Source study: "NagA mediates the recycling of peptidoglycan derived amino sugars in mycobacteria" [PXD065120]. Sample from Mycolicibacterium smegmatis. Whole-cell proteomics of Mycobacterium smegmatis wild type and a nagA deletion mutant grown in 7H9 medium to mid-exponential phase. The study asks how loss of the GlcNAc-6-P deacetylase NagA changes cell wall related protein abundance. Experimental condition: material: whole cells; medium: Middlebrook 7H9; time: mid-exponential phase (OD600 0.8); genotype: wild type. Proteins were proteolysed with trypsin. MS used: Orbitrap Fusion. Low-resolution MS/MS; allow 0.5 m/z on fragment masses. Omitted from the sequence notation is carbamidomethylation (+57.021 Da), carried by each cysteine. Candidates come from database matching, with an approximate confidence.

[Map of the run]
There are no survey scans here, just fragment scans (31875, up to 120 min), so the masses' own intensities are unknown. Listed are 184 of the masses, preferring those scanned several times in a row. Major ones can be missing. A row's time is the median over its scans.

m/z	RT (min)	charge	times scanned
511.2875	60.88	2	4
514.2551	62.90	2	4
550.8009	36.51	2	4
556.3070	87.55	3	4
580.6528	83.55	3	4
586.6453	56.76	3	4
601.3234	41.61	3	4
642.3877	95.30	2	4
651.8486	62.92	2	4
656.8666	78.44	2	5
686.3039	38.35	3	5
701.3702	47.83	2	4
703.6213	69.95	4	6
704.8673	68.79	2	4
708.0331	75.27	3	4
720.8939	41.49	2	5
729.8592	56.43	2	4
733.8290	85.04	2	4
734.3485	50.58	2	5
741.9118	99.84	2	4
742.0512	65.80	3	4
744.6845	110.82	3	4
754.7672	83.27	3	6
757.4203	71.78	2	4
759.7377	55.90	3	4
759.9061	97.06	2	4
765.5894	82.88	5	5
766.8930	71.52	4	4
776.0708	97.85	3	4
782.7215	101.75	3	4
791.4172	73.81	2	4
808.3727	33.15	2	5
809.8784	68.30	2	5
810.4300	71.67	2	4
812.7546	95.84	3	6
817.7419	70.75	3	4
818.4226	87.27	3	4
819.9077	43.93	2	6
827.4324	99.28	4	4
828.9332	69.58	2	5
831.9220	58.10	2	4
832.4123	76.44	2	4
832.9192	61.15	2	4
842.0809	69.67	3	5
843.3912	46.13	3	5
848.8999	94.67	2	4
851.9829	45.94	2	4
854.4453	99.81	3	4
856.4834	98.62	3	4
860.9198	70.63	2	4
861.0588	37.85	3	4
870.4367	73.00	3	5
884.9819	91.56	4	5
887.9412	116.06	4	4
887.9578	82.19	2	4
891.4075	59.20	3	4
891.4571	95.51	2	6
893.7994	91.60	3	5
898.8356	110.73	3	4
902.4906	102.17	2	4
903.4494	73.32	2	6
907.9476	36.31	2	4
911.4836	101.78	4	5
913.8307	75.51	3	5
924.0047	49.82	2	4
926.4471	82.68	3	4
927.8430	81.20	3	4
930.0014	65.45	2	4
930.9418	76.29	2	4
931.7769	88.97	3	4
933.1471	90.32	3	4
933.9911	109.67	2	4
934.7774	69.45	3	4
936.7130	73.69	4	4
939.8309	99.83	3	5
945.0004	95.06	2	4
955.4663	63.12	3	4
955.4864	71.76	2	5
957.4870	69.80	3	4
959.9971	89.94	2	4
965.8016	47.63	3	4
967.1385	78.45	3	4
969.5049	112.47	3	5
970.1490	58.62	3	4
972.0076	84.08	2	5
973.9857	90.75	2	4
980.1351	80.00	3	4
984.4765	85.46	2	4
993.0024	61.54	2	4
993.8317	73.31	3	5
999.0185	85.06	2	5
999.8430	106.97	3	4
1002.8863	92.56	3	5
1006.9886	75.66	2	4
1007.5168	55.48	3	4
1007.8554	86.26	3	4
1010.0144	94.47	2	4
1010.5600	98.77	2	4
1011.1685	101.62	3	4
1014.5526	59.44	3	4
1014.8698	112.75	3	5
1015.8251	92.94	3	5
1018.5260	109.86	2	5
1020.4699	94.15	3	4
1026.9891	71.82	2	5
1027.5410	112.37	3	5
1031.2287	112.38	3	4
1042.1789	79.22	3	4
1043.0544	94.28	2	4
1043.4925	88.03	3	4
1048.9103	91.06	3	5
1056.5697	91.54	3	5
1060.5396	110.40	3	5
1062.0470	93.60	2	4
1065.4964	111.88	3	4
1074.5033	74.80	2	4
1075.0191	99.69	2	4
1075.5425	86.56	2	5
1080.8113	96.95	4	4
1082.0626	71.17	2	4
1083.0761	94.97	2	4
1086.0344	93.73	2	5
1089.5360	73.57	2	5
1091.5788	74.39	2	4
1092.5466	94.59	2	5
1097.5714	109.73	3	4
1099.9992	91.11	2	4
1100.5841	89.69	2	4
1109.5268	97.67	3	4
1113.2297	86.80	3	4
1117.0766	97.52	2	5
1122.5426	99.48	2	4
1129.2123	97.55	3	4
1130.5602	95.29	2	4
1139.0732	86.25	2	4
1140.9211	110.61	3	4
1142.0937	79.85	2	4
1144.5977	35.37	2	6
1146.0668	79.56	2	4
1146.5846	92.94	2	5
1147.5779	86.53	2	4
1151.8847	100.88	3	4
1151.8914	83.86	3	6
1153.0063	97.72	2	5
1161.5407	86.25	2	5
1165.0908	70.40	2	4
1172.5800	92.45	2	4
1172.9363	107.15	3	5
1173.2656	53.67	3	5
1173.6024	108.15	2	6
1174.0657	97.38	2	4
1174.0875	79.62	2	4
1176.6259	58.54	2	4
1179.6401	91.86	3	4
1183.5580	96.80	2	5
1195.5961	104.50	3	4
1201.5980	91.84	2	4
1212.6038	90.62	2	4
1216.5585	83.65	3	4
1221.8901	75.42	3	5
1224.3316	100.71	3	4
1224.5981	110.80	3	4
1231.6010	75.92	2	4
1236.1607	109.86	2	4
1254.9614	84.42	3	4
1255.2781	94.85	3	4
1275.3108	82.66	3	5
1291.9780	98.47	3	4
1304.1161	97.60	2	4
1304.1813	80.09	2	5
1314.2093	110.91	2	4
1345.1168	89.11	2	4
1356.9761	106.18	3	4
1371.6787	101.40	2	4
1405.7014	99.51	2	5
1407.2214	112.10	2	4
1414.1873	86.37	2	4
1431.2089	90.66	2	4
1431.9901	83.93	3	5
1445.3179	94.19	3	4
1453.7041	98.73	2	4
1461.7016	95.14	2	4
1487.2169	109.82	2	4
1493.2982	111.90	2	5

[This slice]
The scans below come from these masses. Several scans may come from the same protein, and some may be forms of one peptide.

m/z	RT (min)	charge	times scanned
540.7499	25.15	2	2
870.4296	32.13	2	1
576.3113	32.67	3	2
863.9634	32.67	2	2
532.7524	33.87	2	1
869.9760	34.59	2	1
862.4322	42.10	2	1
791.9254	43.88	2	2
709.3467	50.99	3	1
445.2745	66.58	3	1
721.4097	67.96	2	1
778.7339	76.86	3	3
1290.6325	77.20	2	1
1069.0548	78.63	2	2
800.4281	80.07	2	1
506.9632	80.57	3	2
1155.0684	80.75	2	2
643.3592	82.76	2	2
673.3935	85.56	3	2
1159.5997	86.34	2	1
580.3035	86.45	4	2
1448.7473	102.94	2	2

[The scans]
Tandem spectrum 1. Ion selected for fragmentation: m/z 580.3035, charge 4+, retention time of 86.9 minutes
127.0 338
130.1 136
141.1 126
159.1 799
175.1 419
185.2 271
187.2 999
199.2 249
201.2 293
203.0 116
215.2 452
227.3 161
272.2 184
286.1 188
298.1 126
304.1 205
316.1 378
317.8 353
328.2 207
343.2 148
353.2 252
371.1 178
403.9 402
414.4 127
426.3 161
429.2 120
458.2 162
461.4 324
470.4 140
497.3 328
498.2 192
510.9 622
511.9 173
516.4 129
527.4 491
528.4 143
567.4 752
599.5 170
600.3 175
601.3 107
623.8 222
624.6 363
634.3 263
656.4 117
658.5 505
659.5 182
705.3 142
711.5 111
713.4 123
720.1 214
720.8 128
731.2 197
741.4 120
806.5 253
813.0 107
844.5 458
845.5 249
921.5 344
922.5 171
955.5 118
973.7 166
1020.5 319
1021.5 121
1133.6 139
Likeliest peptide: AMTLVDAGVDVLIVDTAHAHNR
Reliability: 0.99
Protein: Inosine-5'-monophosphate dehydrogenase (guaB, I7G4D6)
Ions assigned: y1+ (175.1), b2-H2O+ (185.2), b2+ (203.0), y2-NH3+ (272.2), b3-H2O+ (286.1), b3+ (304.1), y5++ (317.8), y6++ (353.2), y7++ (403.9), y3+ (426.3), y8++ (461.4), y4+ (497.3), y9++ (510.9), b5+ (516.4), y10++ (567.4), y11++ (623.8), y5+ (634.3), y6+ (705.3), y13++ (731.2), b8-H2O+ (741.4), y7+ (806.5), y16++ (844.5), y8+ (921.5), y8+ iso1 (922.5), b10-H2O+ (955.5), y9+ (1020.5), y9+ iso1 (1021.5), y10+ (1133.6)

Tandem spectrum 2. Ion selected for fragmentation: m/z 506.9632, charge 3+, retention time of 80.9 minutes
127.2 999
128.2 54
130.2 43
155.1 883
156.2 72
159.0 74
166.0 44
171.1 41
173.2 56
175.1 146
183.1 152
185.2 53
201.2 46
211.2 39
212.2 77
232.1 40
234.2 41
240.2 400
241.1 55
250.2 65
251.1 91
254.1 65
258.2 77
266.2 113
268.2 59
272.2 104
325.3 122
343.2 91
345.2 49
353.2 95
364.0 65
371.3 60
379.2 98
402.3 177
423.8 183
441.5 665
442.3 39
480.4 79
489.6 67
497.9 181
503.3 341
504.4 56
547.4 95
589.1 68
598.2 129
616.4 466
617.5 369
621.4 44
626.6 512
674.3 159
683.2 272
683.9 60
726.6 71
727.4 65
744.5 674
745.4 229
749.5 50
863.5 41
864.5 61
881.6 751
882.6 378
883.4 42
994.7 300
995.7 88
Likeliest peptide: GPLGTVIHQLTGGLR
Reliability: 0.99
Protein: Inosine-5'-monophosphate dehydrogenase (guaB, I7G4D6)
Ions assigned: a2+ (127.2), b2+ (155.1), y3++ (173.2), y1+ (175.1), a3+ (240.2), b3-H2O+ (250.2), b3-NH3+ (251.1), b3+ (268.2), b4+ (325.3), y3+ (345.2), b8-H2O++ (379.2), y4+ (402.3), y8++ (441.5), y9++ (497.9), y5+ (503.3), y5+ iso1 (504.4), y10++ (547.4), y11++ (598.2), y6+ (616.4), y12++ (626.6), y13++ (683.2), y7+ (744.5), y7+ iso1 (745.4), y8+ (881.6), y8+ iso1 (882.6), y9+ (994.7), y9+ iso1 (995.7)

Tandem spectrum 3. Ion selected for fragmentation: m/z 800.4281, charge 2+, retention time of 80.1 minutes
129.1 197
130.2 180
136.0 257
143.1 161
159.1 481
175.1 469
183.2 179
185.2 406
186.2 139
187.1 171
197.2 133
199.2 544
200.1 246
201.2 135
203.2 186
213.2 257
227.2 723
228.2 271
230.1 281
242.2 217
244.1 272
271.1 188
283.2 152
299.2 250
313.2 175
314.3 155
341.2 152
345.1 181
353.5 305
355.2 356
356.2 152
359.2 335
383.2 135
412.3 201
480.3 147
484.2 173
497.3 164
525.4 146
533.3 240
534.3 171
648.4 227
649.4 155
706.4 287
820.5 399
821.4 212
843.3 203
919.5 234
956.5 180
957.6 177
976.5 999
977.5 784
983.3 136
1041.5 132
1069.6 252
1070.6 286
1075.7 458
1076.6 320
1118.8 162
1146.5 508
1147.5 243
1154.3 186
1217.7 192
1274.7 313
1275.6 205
Likeliest peptide: LLVGAAVGVGDDAWTR
Reliability: 0.99
Protein: Inosine-5'-monophosphate dehydrogenase (guaB, I7G4D6)
Ions assigned: W immonium (159.1), y1+ (175.1), a2+ (199.2), b2+ (227.2), b4+ (383.2), b6+ (525.4), y4+ (533.3), y5+ (648.4), y7+ (820.5), y7+ iso1 (821.4), y8+ (919.5), y9+ (976.5), y9+ iso1 (977.5), y10+ (1075.7), y10+ iso1 (1076.6), y11+ (1146.5), y11+ iso1 (1147.5), y12+ (1217.7), y13+ (1274.7), y13+ iso1 (1275.6)

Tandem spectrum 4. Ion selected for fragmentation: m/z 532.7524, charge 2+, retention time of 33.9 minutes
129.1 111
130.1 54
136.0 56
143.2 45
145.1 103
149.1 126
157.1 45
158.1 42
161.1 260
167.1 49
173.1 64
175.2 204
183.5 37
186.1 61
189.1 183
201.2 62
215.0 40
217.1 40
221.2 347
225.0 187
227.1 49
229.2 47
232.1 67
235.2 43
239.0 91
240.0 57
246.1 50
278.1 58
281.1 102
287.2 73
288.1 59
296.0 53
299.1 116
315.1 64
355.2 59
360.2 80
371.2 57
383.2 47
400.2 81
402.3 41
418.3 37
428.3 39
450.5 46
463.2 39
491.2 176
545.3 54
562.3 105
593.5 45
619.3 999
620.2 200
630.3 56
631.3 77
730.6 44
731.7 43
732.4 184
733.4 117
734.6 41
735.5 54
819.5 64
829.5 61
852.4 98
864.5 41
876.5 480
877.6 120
Likeliest peptide: GMGSLGAMQGR
Reliability: 0.99
Protein: Inosine-5'-monophosphate dehydrogenase (guaB, I7G4D6)
Ions assigned: y1-H2O+ (157.1), a2+ (161.1), y1+ (175.2), b2+ (189.1), y2+ (232.1), b3+ (246.1), b4-H2O+ (315.1), y3+ (360.2), y4+ (491.2), y5-NH3+ (545.3), y5+ (562.3), y6+ (619.3), y6+ iso1 (620.2), y7+ (732.4), y8+ (819.5), y9+ (876.5), y9+ iso1 (877.6)

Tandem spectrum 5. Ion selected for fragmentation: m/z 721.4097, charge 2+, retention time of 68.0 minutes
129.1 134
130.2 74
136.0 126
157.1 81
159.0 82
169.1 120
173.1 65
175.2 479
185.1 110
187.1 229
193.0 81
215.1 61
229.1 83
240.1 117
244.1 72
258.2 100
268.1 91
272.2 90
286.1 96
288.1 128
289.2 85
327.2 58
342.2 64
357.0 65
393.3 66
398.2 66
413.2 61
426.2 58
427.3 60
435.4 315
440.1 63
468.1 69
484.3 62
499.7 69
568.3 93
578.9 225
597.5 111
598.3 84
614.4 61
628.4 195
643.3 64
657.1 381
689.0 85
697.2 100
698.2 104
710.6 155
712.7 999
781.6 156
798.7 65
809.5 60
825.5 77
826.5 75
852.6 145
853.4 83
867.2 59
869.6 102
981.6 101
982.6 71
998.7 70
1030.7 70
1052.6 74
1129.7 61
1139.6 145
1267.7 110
Likeliest peptide: EGVSAEAALGLLRR
Reliability: 0.99
Protein: Inosine-5'-monophosphate dehydrogenase (guaB, I7G4D6)
Ions assigned: y1-H2O+ (157.1), a2+ (159.0), b2-H2O+ (169.1), y1+ (175.2), b2+ (187.1), a3+ (258.2), b3-H2O+ (268.1), b3+ (286.1), b5-H2O+ (426.2), y3-NH3+ (427.3), y8++ (435.4), y11++ (578.9), y5-NH3+ (597.5), y5+ (614.4), y12++ (628.4), y13++ (657.1), parent-H2O++ (712.7), y7-NH3+ (781.6), y7+ (798.7), y8-NH3+ (852.6), y8+ (869.6), y9-NH3+ (981.6), y9-NH3+ iso1 (982.6), y9+ (998.7), y10-NH3+ (1052.6), y11-NH3+ (1139.6), b13+ (1267.7)

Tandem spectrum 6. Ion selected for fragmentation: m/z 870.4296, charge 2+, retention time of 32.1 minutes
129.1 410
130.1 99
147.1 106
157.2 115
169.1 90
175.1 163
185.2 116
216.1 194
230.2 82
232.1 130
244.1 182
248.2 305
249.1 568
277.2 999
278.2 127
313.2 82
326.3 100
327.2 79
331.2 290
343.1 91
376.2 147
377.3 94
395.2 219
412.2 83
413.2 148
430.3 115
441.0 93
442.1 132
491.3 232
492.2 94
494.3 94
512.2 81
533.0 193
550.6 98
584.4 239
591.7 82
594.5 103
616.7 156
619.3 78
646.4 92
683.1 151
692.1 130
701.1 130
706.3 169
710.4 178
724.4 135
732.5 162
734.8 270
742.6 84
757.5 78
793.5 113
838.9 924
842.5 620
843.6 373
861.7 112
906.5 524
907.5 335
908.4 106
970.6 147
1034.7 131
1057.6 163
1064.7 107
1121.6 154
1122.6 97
Likeliest peptide: FEVDQSKPVSEVM[+15.9949]TK
Reliability: 0.99
Protein: Inosine-5'-monophosphate dehydrogenase (guaB, I7G4D6)
Ions assigned: y1-H2O+ (129.1), y1+ (147.1), y2-H2O+ (230.2), y2+ (248.2), a2+ (249.1), b2+ (277.2), b3+ (376.2), y3+ (395.2), b4+ (491.3), b4+ iso1 (492.2), y4+ (494.3), b5+ (619.3), y12++ (683.1), b6+ (706.3), y6+ (710.4), y13++ (732.5), parent-H2O++ (861.7), y8+ (906.5), y8+ iso1 (907.5), y9+ (1034.7), y10+ (1121.6), y10+ iso1 (1122.6)

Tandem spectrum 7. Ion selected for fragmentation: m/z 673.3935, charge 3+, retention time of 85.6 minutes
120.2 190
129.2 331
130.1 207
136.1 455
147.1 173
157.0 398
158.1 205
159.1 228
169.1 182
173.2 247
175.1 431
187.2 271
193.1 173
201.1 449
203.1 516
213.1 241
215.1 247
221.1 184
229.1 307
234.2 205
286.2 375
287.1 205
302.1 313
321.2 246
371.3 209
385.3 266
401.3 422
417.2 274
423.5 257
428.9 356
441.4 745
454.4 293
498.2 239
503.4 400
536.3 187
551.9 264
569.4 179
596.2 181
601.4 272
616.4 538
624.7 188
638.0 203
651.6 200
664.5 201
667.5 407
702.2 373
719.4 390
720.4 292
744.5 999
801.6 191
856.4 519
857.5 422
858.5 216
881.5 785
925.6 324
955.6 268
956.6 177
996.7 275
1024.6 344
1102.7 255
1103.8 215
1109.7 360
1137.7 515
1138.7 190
Against scan 2, the neutral mass is about 499.29 Da heavier. The peaks in common include that scan's y1+, y5+, y6+, y7+, y8+, y8++ and y9++.
Likeliest peptide: VPFRGPLGTVIHQLTGGLR
Reliability: 0.90
Protein: Inosine-5'-monophosphate dehydrogenase (guaB, I7G4D6)
Ions assigned: F immonium (120.2), a2+ (169.1), y1+ (175.1), y4-NH3+ (385.3), y8++ (441.4), b9-H2O++ (454.4), y9++ (498.2), y5+ (503.4), b11++ (569.4), y6+ (616.4), b12++ (638.0), parent-H2O+++ (667.5), b13++ (702.2), y7+ (744.5), y8+ (881.5), b9+ (925.6), b10+ (1024.6), b11+ (1137.7), b11+ iso1 (1138.7)

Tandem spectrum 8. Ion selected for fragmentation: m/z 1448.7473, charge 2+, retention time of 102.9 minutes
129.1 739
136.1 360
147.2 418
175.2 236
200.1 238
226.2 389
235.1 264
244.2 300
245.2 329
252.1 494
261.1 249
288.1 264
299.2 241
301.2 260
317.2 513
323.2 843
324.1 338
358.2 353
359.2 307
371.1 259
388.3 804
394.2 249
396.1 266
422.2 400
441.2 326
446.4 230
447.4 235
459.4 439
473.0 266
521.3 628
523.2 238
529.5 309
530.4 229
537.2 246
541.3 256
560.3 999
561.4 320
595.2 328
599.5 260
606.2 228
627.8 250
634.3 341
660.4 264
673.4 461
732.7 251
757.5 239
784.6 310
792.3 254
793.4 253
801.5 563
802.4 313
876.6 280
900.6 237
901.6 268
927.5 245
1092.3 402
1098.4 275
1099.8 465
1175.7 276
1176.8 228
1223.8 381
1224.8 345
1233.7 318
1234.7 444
Likeliest peptide: AAMGYTGSATIEQLQQAQFVQITAAGLK
Reliability: 0.90
Protein: Inosine-5'-monophosphate dehydrogenase (guaB, I7G4D6)
Ions assigned: y1-H2O+ (129.1), Y immonium (136.1), y1+ (147.2), y3-H2O+ (299.2), y3+ (317.2), y4+ (388.3), y5-H2O+ (441.2), y5+ (459.4), y6+ (560.3), y6+ iso1 (561.4), b6+ (595.2), b7-H2O+ (634.3), y7+ (673.4), b9-H2O+ (792.3), y8+ (801.5), y8+ iso1 (802.4), y9+ (900.6), y11+ (1175.7), y11+ iso1 (1176.8)

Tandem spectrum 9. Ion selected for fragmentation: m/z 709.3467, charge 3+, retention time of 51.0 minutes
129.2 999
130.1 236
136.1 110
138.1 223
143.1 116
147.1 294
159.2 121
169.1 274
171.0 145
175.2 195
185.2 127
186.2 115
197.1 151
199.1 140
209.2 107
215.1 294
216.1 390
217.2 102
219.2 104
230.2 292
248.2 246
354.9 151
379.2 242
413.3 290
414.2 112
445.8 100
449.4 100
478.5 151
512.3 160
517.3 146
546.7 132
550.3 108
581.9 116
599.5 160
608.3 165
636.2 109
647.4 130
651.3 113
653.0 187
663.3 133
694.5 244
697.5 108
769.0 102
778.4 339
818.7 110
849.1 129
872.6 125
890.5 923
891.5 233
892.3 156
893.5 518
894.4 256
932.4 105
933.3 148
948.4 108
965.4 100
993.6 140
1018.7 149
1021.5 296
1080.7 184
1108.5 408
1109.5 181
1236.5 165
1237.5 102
Likeliest peptide: DMRFEVDQSKPVSEVMTK
Reliability: 0.99
Protein: Inosine-5'-monophosphate dehydrogenase (guaB, I7G4D6)
Ions assigned: y1-H2O+ (129.2), y1+ (147.1), a2+ (219.2), y2+ (248.2), y3+ (379.2), y4+ or b12+++ (478.5), b4+ (550.3), y6+ (694.5), b6+ (778.4), y8+ (890.5), y8+ iso1 (891.5), b7+ (893.5), b7+ iso1 (894.4), y9+ (1018.7), b8+ (1021.5), b9+ (1108.5), b9+ iso1 (1109.5)

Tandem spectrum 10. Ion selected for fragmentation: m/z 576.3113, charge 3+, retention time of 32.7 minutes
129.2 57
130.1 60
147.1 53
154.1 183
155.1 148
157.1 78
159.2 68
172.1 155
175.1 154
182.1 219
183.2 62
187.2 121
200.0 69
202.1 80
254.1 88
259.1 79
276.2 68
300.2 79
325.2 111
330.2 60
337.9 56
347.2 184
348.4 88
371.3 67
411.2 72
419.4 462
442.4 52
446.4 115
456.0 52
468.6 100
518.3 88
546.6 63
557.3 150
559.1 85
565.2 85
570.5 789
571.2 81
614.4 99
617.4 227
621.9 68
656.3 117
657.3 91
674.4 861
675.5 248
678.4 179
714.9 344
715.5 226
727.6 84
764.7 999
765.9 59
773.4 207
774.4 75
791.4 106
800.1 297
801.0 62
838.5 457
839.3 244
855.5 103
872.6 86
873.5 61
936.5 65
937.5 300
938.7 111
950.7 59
Likeliest peptide: QAVGERVDVVGGNVATR
Reliability: 0.99
Protein: Inosine-5'-monophosphate dehydrogenase (guaB, I7G4D6)
Ions assigned: y1-H2O+ (157.1), a2+ (172.1), y1+ (175.1), b2-H2O+ (182.1), b2+ (200.0), y2-NH3+ (259.1), y2+ (276.2), y3-NH3+ (330.2), y7++ (337.9), y3+ (347.2), b8-H2O++ (419.4), y4+ (446.4), b10-H2O++ (518.3), parent-H2O+++ (570.5), y6+ (617.4), y12++ (621.9), y7-H2O+ (656.3), y7+ (674.4), y7+ iso1 (675.5), y14++ (714.9), y15++ (764.7), y8+ (773.4), y8+ iso1 (774.4), y16++ (800.1), b8+ (855.5), y9+ (872.6), y9+ iso1 (873.5), b9-H2O+ (936.5)

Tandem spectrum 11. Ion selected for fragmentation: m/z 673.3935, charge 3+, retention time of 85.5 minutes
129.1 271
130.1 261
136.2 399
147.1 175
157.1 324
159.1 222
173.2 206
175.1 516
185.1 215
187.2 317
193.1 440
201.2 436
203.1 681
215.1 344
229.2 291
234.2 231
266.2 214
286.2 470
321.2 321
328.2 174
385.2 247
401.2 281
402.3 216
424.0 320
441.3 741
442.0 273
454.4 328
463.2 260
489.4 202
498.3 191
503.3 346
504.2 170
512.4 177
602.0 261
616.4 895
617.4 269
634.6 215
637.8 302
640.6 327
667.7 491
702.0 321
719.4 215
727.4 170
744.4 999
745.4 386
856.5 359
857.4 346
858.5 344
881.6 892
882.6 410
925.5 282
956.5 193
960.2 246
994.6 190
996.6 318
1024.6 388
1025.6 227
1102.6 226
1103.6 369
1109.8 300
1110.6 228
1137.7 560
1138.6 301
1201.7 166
Same precursor as scan 7 and at about the same time. The peaks in common include that scan's b13++, y1+, y5+, y6+, y7+, y8+, y8++ and y9++.
Likeliest peptide: VPFRGPLGTVIHQLTGGLR
Reliability: 0.99
Protein: Inosine-5'-monophosphate dehydrogenase (guaB, I7G4D6)
Ions assigned: y1-H2O+ (157.1), y1+ (175.1), y4-NH3+ (385.2), y4+ (402.3), y8++ (441.3), b9++ (463.2), y9++ (498.3), y5+ (503.3), y6+ (616.4), y6+ iso1 (617.4), b12++ (637.8), y18+++ (640.6), parent-H2O+++ (667.7), b13++ (702.0), y7-NH3+ (727.4), y7+ (744.4), y7+ iso1 (745.4), y8+ (881.6), y8+ iso1 (882.6), b9+ (925.5), y18++ (960.2), y9+ (994.6), b10+ (1024.6), b10+ iso1 (1025.6), b11+ (1137.7), b11+ iso1 (1138.6)

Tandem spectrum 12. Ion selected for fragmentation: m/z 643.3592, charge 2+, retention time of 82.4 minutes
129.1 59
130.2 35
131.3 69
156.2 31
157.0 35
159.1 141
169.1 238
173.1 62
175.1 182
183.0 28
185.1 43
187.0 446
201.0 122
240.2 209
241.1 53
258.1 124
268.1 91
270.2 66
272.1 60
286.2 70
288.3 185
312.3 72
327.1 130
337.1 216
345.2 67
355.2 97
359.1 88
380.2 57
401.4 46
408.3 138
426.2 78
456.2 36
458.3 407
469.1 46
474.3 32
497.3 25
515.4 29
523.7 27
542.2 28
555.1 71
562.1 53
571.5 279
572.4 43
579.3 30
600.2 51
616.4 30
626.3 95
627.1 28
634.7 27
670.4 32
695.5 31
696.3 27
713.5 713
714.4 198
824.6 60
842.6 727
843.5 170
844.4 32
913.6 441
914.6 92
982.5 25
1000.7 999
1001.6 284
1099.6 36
Relative to scan 5, this peptide measures about 156.10 Da lighter. Shared peaks include scan 5's b2+, b3+ and y1+. Shifted by that mass: scan 5's y5+ to 458.3 (y4+ here), y8+ to 713.5 (y7+ here), y9+ to 842.6 (y8+ here).
Likeliest peptide: EGVSAEAALGLLR
Reliability: 0.99
Protein: Inosine-5'-monophosphate dehydrogenase (guaB, I7G4D6)
Ions assigned: y1-H2O+ (157.0), a2+ (159.1), b2-H2O+ (169.1), y1+ (175.1), b2+ (187.0), a3+ (258.1), b3-H2O+ (268.1), y2-H2O+ (270.2), b3+ (286.2), y2+ (288.3), a4+ (345.2), b4-H2O+ (355.2), y3+ (401.4), b5-H2O+ (426.2), y4+ (458.3), b6-H2O+ (555.1), y5+ (571.5), y5+ iso1 (572.4), a7+ (616.4), b7-H2O+ (626.3), b7-H2O+ iso1 (627.1), y7-H2O+ (695.5), y7+ (713.5), y7+ iso1 (714.4), y8-H2O+ (824.6), y8+ (842.6), y8+ iso1 (843.5), y9+ (913.6), y9+ iso1 (914.6), y10-H2O+ (982.5), y10+ (1000.7), y10+ iso1 (1001.6), y11+ (1099.6)

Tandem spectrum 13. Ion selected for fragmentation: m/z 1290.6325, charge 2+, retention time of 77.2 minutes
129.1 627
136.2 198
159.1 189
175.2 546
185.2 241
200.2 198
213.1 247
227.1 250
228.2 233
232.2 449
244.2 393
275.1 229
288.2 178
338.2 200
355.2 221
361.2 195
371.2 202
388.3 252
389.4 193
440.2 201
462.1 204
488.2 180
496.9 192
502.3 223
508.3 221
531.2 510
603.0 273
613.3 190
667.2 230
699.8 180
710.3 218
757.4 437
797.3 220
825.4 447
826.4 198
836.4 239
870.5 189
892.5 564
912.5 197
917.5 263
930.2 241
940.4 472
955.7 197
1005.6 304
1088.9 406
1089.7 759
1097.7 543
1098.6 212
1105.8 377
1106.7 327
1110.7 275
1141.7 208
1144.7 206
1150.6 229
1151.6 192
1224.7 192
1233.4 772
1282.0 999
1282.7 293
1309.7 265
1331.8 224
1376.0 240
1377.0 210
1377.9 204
Likeliest peptide: DRYFQDDVLSEDKLVPEGIEGR
Reliability: 0.90
Protein: Inosine-5'-monophosphate dehydrogenase (guaB, I7G4D6)
Ions assigned: Y immonium (136.2), y1+ (175.2), y2+ (232.2), a2+ (244.2), y3+ (361.2), y5+ (531.2), b5+ (710.3), y7+ (757.4), b6+ (825.4), b6+ iso1 (826.4), a7+ or b15++ (912.5), b7+ (940.4), y10+ (1097.7), y10+ iso1 (1098.6), b19++ (1110.7), y21++ (1233.4), parent-H2O++ (1282.0)

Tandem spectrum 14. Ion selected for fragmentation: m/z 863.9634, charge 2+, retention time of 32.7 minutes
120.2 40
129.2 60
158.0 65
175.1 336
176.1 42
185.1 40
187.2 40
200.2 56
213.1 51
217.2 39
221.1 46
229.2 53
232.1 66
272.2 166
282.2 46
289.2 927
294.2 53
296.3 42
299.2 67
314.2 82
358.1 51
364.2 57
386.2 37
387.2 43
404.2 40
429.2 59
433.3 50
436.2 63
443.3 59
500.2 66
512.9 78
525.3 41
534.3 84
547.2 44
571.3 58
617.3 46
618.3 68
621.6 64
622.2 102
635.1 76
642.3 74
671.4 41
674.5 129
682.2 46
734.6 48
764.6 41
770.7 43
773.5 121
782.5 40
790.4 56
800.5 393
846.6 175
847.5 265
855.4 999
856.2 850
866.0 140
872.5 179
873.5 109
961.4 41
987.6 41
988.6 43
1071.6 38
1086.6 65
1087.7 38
Same neutral mass as scan 10, at another charge and at about the same time. Shared peaks include scan 10's b2+, y1+, y6+, y7+, y8+, y9+ and y12++.
Likeliest peptide: QAVGERVDVVGGNVATR
Reliability: 0.99
Protein: Inosine-5'-monophosphate dehydrogenase (guaB, I7G4D6)
Ions assigned: y1+ (175.1), b2+ (200.2), b3-NH3+ (282.2), b3+ (299.2), y4-NH3+ (429.2), y6+ (617.3), y12++ (622.2), y7+ (674.5), y8+ (773.5), y9+ (872.5), y9+ iso1 (873.5), y10+ (987.6), y11+ (1086.6), y11+ iso1 (1087.7)

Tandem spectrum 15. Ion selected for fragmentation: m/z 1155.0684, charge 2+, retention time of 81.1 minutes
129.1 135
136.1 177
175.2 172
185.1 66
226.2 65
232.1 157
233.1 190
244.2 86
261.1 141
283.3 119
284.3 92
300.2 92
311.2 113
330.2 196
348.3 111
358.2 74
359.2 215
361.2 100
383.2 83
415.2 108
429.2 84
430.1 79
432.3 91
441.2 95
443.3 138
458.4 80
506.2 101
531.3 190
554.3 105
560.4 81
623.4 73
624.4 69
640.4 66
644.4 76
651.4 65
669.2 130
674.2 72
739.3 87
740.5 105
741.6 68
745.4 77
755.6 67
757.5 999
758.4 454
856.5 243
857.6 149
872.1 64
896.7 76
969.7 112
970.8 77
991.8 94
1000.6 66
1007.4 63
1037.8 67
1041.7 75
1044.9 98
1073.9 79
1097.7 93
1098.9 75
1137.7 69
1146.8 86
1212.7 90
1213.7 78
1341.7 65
Relative to scan 13, this peptide measures about 271.13 Da lighter. Shared peaks include that scan's y1+, y2+, y3+, y5+, y7+ and y10+. Moved by the same mass: scan 13's b6+ to 554.3 (b4+ here), b7+ to 669.2 (b5+ here).
Likeliest peptide: YFQDDVLSEDKLVPEGIEGR
Reliability: 0.99
Protein: Inosine-5'-monophosphate dehydrogenase (guaB, I7G4D6)
Ions assigned: y1+ (175.2), y2+ (232.1), a2+ (283.3), b2+ (311.2), y3+ (361.2), y5+ (531.3), b4+ (554.3), b5-H2O+ (651.4), b5+ (669.2), y7-NH3+ or a6+ (740.5), y7+ (757.5), y7+ iso1 (758.4), y8+ (856.5), y8+ iso1 (857.6), y9+ (969.7), y9+ iso1 (970.8), y10+ (1097.7), y10+ iso1 (1098.9), y11+ (1212.7), y11+ iso1 (1213.7), y12+ (1341.7)

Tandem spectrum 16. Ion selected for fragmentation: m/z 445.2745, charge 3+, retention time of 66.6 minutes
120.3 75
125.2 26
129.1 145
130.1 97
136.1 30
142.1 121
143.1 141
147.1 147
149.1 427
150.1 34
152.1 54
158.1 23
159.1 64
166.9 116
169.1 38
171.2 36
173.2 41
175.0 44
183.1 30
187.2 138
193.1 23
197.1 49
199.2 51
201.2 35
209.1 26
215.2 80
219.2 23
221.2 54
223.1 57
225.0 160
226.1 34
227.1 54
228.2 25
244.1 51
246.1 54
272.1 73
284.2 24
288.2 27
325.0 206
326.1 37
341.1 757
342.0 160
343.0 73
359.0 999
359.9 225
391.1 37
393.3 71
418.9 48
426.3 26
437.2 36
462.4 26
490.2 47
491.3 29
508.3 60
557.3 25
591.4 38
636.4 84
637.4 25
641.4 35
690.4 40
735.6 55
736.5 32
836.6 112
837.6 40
Likeliest peptide: LTGLITVKDFVK
Reliability: 0.99
Protein: Inosine-5'-monophosphate dehydrogenase (guaB, I7G4D6)
Ions assigned: y1-H2O+ (129.1), y1+ (147.1), a2+ (187.2), b2+ (215.2), b3+ (272.1), b7-H2O++ (341.1), y3+ (393.3), y7++ (418.9), y4+ (508.3), y5+ (636.4), y5+ iso1 (637.4), y6+ (735.6), y6+ iso1 (736.5), y7+ (836.6), y7+ iso1 (837.6)

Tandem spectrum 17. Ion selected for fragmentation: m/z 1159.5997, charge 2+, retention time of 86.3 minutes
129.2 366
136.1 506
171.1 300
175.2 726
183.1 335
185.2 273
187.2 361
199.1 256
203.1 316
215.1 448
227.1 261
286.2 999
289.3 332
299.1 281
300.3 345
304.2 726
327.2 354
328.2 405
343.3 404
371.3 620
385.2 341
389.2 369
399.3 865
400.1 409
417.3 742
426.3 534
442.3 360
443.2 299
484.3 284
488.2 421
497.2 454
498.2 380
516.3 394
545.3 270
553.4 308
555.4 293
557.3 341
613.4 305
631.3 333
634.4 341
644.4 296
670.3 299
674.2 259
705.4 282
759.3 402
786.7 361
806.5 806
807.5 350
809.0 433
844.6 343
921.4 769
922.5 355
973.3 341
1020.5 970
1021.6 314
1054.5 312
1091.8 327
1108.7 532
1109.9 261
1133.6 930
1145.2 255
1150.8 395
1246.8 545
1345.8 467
Same neutral mass as scan 1, in a different charge state. Recurring here: scan 1's y4+, y5+, y6+, y7+, y8+, y9+, y10+ and y16++.
Likeliest peptide: AMTLVDAGVDVLIVDTAHAHNR
Reliability: 0.99
Protein: Inosine-5'-monophosphate dehydrogenase (guaB, I7G4D6)
Ions assigned: y1+ or a2+ (175.2), b2-H2O+ (185.2), b2+ (203.1), b3-H2O+ (286.2), y2+ (289.3), b3+ (304.2), b4+ (417.3), y3+ (426.3), y4+ (497.2), b5+ (516.3), b6-H2O+ (613.4), b6+ (631.3), y5+ (634.4), y6+ (705.4), b8+ (759.3), y7+ (806.5), y7+ iso1 (807.5), y15++ (809.0), y16++ (844.6), y8+ (921.4), y8+ iso1 (922.5), y9+ (1020.5), y9+ iso1 (1021.6), b11-H2O+ (1054.5), y10+ (1133.6), parent-H2O++ (1150.8), y11+ (1246.8), y12+ (1345.8)

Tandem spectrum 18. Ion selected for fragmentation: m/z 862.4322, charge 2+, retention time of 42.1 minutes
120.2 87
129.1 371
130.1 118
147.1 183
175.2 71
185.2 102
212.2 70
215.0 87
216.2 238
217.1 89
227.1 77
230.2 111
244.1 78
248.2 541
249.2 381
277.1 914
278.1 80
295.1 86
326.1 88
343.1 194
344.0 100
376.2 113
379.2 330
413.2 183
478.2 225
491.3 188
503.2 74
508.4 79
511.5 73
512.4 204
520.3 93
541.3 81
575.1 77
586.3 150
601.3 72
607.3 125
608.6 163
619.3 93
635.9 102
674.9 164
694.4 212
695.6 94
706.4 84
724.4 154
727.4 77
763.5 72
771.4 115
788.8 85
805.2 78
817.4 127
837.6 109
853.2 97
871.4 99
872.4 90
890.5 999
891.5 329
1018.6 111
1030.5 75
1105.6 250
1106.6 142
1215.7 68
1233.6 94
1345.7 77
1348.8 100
Against scan 6, the neutral mass is about 15.99 Da lighter. Shared peaks include scan 6's b2+, b3+, b4+, b5+, b6+, y1+ and y2+. Shifted by that mass: that scan's y3+ to 379.2, y4+ to 478.2, y6+ to 694.4, y8+ to 890.5, y9+ to 1018.6.
Likeliest peptide: FEVDQSKPVSEVMTK
Reliability: 0.99
Protein: Inosine-5'-monophosphate dehydrogenase (guaB, I7G4D6)
Ions assigned: y1-H2O+ (129.1), y1+ (147.1), y2-H2O+ (230.2), y2+ (248.2), b2+ (277.1), b3+ (376.2), y3+ (379.2), y4+ (478.2), b4+ (491.3), b5-H2O+ (601.3), y5+ (607.3), b5+ (619.3), y12++ (674.9), y6+ (694.4), b6+ (706.4), y13++ (724.4), y14++ (788.8), b7-NH3+ (817.4), y8+ (890.5), y8+ iso1 (891.5), y9+ (1018.6), b9+ (1030.5), y10+ (1105.6), y10+ iso1 (1106.6), y11-H2O+ (1215.7), y11+ (1233.6), b12+ (1345.7), y12+ (1348.8)

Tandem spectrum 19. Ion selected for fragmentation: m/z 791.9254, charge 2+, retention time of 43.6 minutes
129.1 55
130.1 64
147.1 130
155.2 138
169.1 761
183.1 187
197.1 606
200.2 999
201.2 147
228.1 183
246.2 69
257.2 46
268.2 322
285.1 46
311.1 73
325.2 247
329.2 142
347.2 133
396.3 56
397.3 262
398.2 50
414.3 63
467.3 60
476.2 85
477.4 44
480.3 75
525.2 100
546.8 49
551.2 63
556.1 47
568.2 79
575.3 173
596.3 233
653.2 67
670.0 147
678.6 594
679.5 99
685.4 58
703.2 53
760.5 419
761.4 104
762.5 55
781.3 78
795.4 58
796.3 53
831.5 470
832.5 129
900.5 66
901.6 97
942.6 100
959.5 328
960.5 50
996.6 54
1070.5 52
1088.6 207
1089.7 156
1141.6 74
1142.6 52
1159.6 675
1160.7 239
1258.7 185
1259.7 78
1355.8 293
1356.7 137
Likeliest peptide: NLPVAEQAGQVETVK
Reliability: 0.99
Protein: Inosine-5'-monophosphate dehydrogenase (guaB, I7G4D6)
Ions assigned: y1-H2O+ (129.1), y1-NH3+ (130.1), y1+ (147.1), a2+ (200.2), b2+ (228.1), y2+ (246.2), b3+ (325.2), y3-H2O+ (329.2), y3+ (347.2), a4+ (396.3), a5+ (467.3), y4+ (476.2), y9++ (480.3), y5+ (575.3), a6+ (596.3), y13++ (678.6), y6-H2O+ (685.4), y7+ (760.5), y7+ iso1 (761.4), a8+ (795.4), y8+ (831.5), y8+ iso1 (832.5), y9-NH3+ (942.6), y9+ (959.5), y9+ iso1 (960.5), y10-H2O+ (1070.5), y10+ (1088.6), y10+ iso1 (1089.7), y11-H2O+ (1141.6), y11+ (1159.6), y11+ iso1 (1160.7), y12+ (1258.7), y12+ iso1 (1259.7), y13+ (1355.8), y13+ iso1 (1356.7)

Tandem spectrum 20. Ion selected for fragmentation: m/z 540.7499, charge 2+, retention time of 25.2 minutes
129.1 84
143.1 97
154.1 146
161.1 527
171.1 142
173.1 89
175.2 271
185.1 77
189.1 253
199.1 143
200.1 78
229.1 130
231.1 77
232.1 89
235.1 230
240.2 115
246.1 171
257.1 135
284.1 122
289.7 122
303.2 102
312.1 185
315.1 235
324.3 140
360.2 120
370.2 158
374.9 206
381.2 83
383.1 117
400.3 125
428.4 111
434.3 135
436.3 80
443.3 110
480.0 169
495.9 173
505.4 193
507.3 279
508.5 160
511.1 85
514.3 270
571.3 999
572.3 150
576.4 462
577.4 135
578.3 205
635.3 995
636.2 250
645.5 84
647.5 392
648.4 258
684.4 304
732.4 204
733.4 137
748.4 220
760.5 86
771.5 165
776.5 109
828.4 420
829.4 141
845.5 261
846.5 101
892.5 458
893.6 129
Against scan 4, this peptide measures about 16.00 Da heavier. Recurring here: that scan's b2+, b3+, y1+, y2+ and y3+. Moved by the same mass: that scan's y4+ to 507.3, y5+ to 578.3, y6+ to 635.3, y7+ to 748.4, y9+ to 892.5.
Likeliest peptide: GMGSLGAM[+15.9949]QGR
Reliability: 0.99
Protein: Inosine-5'-monophosphate dehydrogenase (guaB, I7G4D6)
Ions assigned: a2+ (161.1), b2-H2O+ (171.1), y1+ (175.2), b2+ (189.1), y2+ (232.1), b3+ (246.1), y5++ (289.7), b4-H2O+ (315.1), y3+ (360.2), y7++ (374.9), y4+ (507.3), y5+ (578.3), y6+ (635.3), y6+ iso1 (636.2), y7+ (748.4), y9+ (892.5), y9+ iso1 (893.6)

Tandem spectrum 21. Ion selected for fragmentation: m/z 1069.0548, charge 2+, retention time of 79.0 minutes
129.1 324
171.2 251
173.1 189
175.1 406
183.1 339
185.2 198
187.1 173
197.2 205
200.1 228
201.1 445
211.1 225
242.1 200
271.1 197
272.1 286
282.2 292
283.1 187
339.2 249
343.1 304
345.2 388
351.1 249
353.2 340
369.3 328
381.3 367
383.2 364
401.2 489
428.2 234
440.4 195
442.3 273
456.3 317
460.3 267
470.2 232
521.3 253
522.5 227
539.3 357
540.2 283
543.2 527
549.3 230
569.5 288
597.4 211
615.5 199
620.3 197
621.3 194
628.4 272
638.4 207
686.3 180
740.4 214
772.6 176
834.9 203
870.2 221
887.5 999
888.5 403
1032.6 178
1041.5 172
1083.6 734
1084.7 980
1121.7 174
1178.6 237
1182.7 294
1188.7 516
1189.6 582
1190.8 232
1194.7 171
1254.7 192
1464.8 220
Likeliest peptide: SIAESSVPIAVPVPTGGDDPTK
Reliability: 0.90
Protein: Inosine-5'-monophosphate dehydrogenase (guaB, I7G4D6)
Ions assigned: y1-H2O+ (129.1), a2+ (173.1), b2-H2O+ (183.1), b2+ (201.1), b3+ (272.1), y3+ (345.2), b4-H2O+ (383.2), b4+ (401.2), y4-H2O+ (442.3), y4+ (460.3), b5-H2O+ (470.2), y9+ (887.5), y9+ iso1 (888.5), y11+ (1083.6), y12+ (1182.7)

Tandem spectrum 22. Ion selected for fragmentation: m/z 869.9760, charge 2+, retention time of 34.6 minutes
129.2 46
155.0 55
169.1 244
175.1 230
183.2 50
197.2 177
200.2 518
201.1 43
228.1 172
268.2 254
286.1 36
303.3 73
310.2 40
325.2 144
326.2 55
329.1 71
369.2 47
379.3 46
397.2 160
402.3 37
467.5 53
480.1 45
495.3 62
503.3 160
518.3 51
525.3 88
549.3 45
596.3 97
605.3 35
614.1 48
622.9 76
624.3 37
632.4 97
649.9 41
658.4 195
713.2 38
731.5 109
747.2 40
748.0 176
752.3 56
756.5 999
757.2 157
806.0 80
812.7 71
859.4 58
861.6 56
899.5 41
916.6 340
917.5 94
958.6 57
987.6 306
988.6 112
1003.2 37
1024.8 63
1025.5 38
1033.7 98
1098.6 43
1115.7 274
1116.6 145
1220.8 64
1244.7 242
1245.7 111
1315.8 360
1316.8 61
Compared with scan 19, this peptide measures about 156.10 Da heavier. The peaks in common include that scan's b2+ and b3+. Shifted by that mass: scan 19's y1+ to 303.3 (y2+ here), y2+ to 402.3 (y3+ here), y3+ to 503.3 (y4+ here), y4+ to 632.4 (y5+ here), y5+ to 731.5 (y6+ here).
Likeliest peptide: NLPVAEQAGQVETVKR
Reliability: 0.99
Protein: Inosine-5'-monophosphate dehydrogenase (guaB, I7G4D6)
Ions assigned: y1+ (175.1), a2+ (200.2), b2+ (228.1), y2-NH3+ (286.1), y2+ (303.3), b3+ (325.2), y3+ (402.3), a5+ (467.5), b5+ (495.3), y4+ (503.3), a6+ (596.3), y11++ (622.9), b6+ (624.3), y5+ (632.4), y12++ (658.4), y6+ (731.5), b7+ (752.3), y14++ (756.5), y7+ (859.4), y8-NH3+ (899.5), y8+ (916.6), y8+ iso1 (917.5), y9+ (987.6), y9+ iso1 (988.6), y10-NH3+ (1098.6), y10+ (1115.7), y10+ iso1 (1116.6), y11+ (1244.7), y11+ iso1 (1245.7), y12+ (1315.8), y12+ iso1 (1316.8)

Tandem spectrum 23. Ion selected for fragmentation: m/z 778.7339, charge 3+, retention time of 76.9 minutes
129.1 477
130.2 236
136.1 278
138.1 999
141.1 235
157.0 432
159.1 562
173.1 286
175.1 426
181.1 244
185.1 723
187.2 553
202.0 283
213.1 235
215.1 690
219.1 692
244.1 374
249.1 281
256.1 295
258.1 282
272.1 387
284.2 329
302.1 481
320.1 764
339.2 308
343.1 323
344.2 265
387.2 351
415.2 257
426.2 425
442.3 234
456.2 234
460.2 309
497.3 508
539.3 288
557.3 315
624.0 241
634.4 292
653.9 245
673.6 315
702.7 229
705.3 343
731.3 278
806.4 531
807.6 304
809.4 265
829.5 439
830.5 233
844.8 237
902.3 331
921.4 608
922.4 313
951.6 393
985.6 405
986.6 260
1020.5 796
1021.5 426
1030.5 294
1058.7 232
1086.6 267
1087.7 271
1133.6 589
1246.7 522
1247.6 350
Relative to scan 1, the neutral mass is about 15.99 Da heavier. The peaks in common include scan 1's y6+, y7+, y8+, y9+, y10+, y11++, y13++ and y16++. Moved by the same mass: scan 1's b2+ to 219.1, b3+ to 320.1.
Likeliest peptide: AM[+15.9949]TLVDAGVDVLIVDTAHAHNR
Reliability: 0.99
Protein: Inosine-5'-monophosphate dehydrogenase (guaB, I7G4D6)
Ions assigned: y1+ (175.1), b2-NH3+ (202.0), b2+ (219.1), y4++ (249.1), b3-H2O+ (302.1), b3+ (320.1), b4-H2O+ (415.2), y3+ (426.2), y4+ (497.3), y11++ (624.0), y5+ (634.4), y12++ (673.6), y6+ (705.3), y13++ (731.3), y7+ (806.4), y15++ (809.4), y16++ (844.8), y17++ (902.3), y8+ (921.4), y8+ iso1 (922.4), y18++ (951.6), y9+ (1020.5), y9+ iso1 (1021.5), y20++ (1058.7), y10+ (1133.6), y11+ (1246.7), y11+ iso1 (1247.6)

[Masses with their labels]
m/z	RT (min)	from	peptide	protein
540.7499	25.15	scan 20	GMGSLGAM[+15.9949]QGR	guaB
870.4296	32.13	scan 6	FEVDQSKPVSEVM[+15.9949]TK	guaB
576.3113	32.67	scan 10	QAVGERVDVVGGNVATR	guaB
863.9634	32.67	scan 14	QAVGERVDVVGGNVATR	guaB
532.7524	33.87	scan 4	GMGSLGAMQGR	guaB
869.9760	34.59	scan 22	NLPVAEQAGQVETVKR	guaB
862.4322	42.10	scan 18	FEVDQSKPVSEVMTK	guaB
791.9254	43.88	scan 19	NLPVAEQAGQVETVK	guaB
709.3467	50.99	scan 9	DMRFEVDQSKPVSEVMTK	guaB
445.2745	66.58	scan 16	LTGLITVKDFVK	guaB
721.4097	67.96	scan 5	EGVSAEAALGLLRR	guaB
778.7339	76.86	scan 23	AM[+15.9949]TLVDAGVDVLIVDTAHAHNR	guaB
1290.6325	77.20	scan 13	DRYFQDDVLSEDKLVPEGIEGR	guaB
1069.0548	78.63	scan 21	SIAESSVPIAVPVPTGGDDPTK	guaB
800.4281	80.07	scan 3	LLVGAAVGVGDDAWTR	guaB
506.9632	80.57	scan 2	GPLGTVIHQLTGGLR	guaB
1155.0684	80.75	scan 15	YFQDDVLSEDKLVPEGIEGR	guaB
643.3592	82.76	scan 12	EGVSAEAALGLLR	guaB
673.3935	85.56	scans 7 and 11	VPFRGPLGTVIHQLTGGLR	guaB
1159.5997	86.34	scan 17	AMTLVDAGVDVLIVDTAHAHNR	guaB
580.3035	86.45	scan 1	AMTLVDAGVDVLIVDTAHAHNR	guaB
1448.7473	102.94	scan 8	AAMGYTGSATIEQLQQAQFVQITAAGLK	guaB

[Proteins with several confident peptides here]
- Scans 1, 2, 3, 4, 5, 6, 7, 8, 9, 10, 11, 12, 13, 14, 15, 16, 17, 18, 19, 20, 21, 22 and 23: 17 peptides of Inosine-5'-monophosphate dehydrogenase (guaB, I7G4D6). These scans cover residues 53-74, 144-159, 209-226, 234-247, 262-273, 288-325, 336-352, 458-468 and 477-545 of its 564 residues.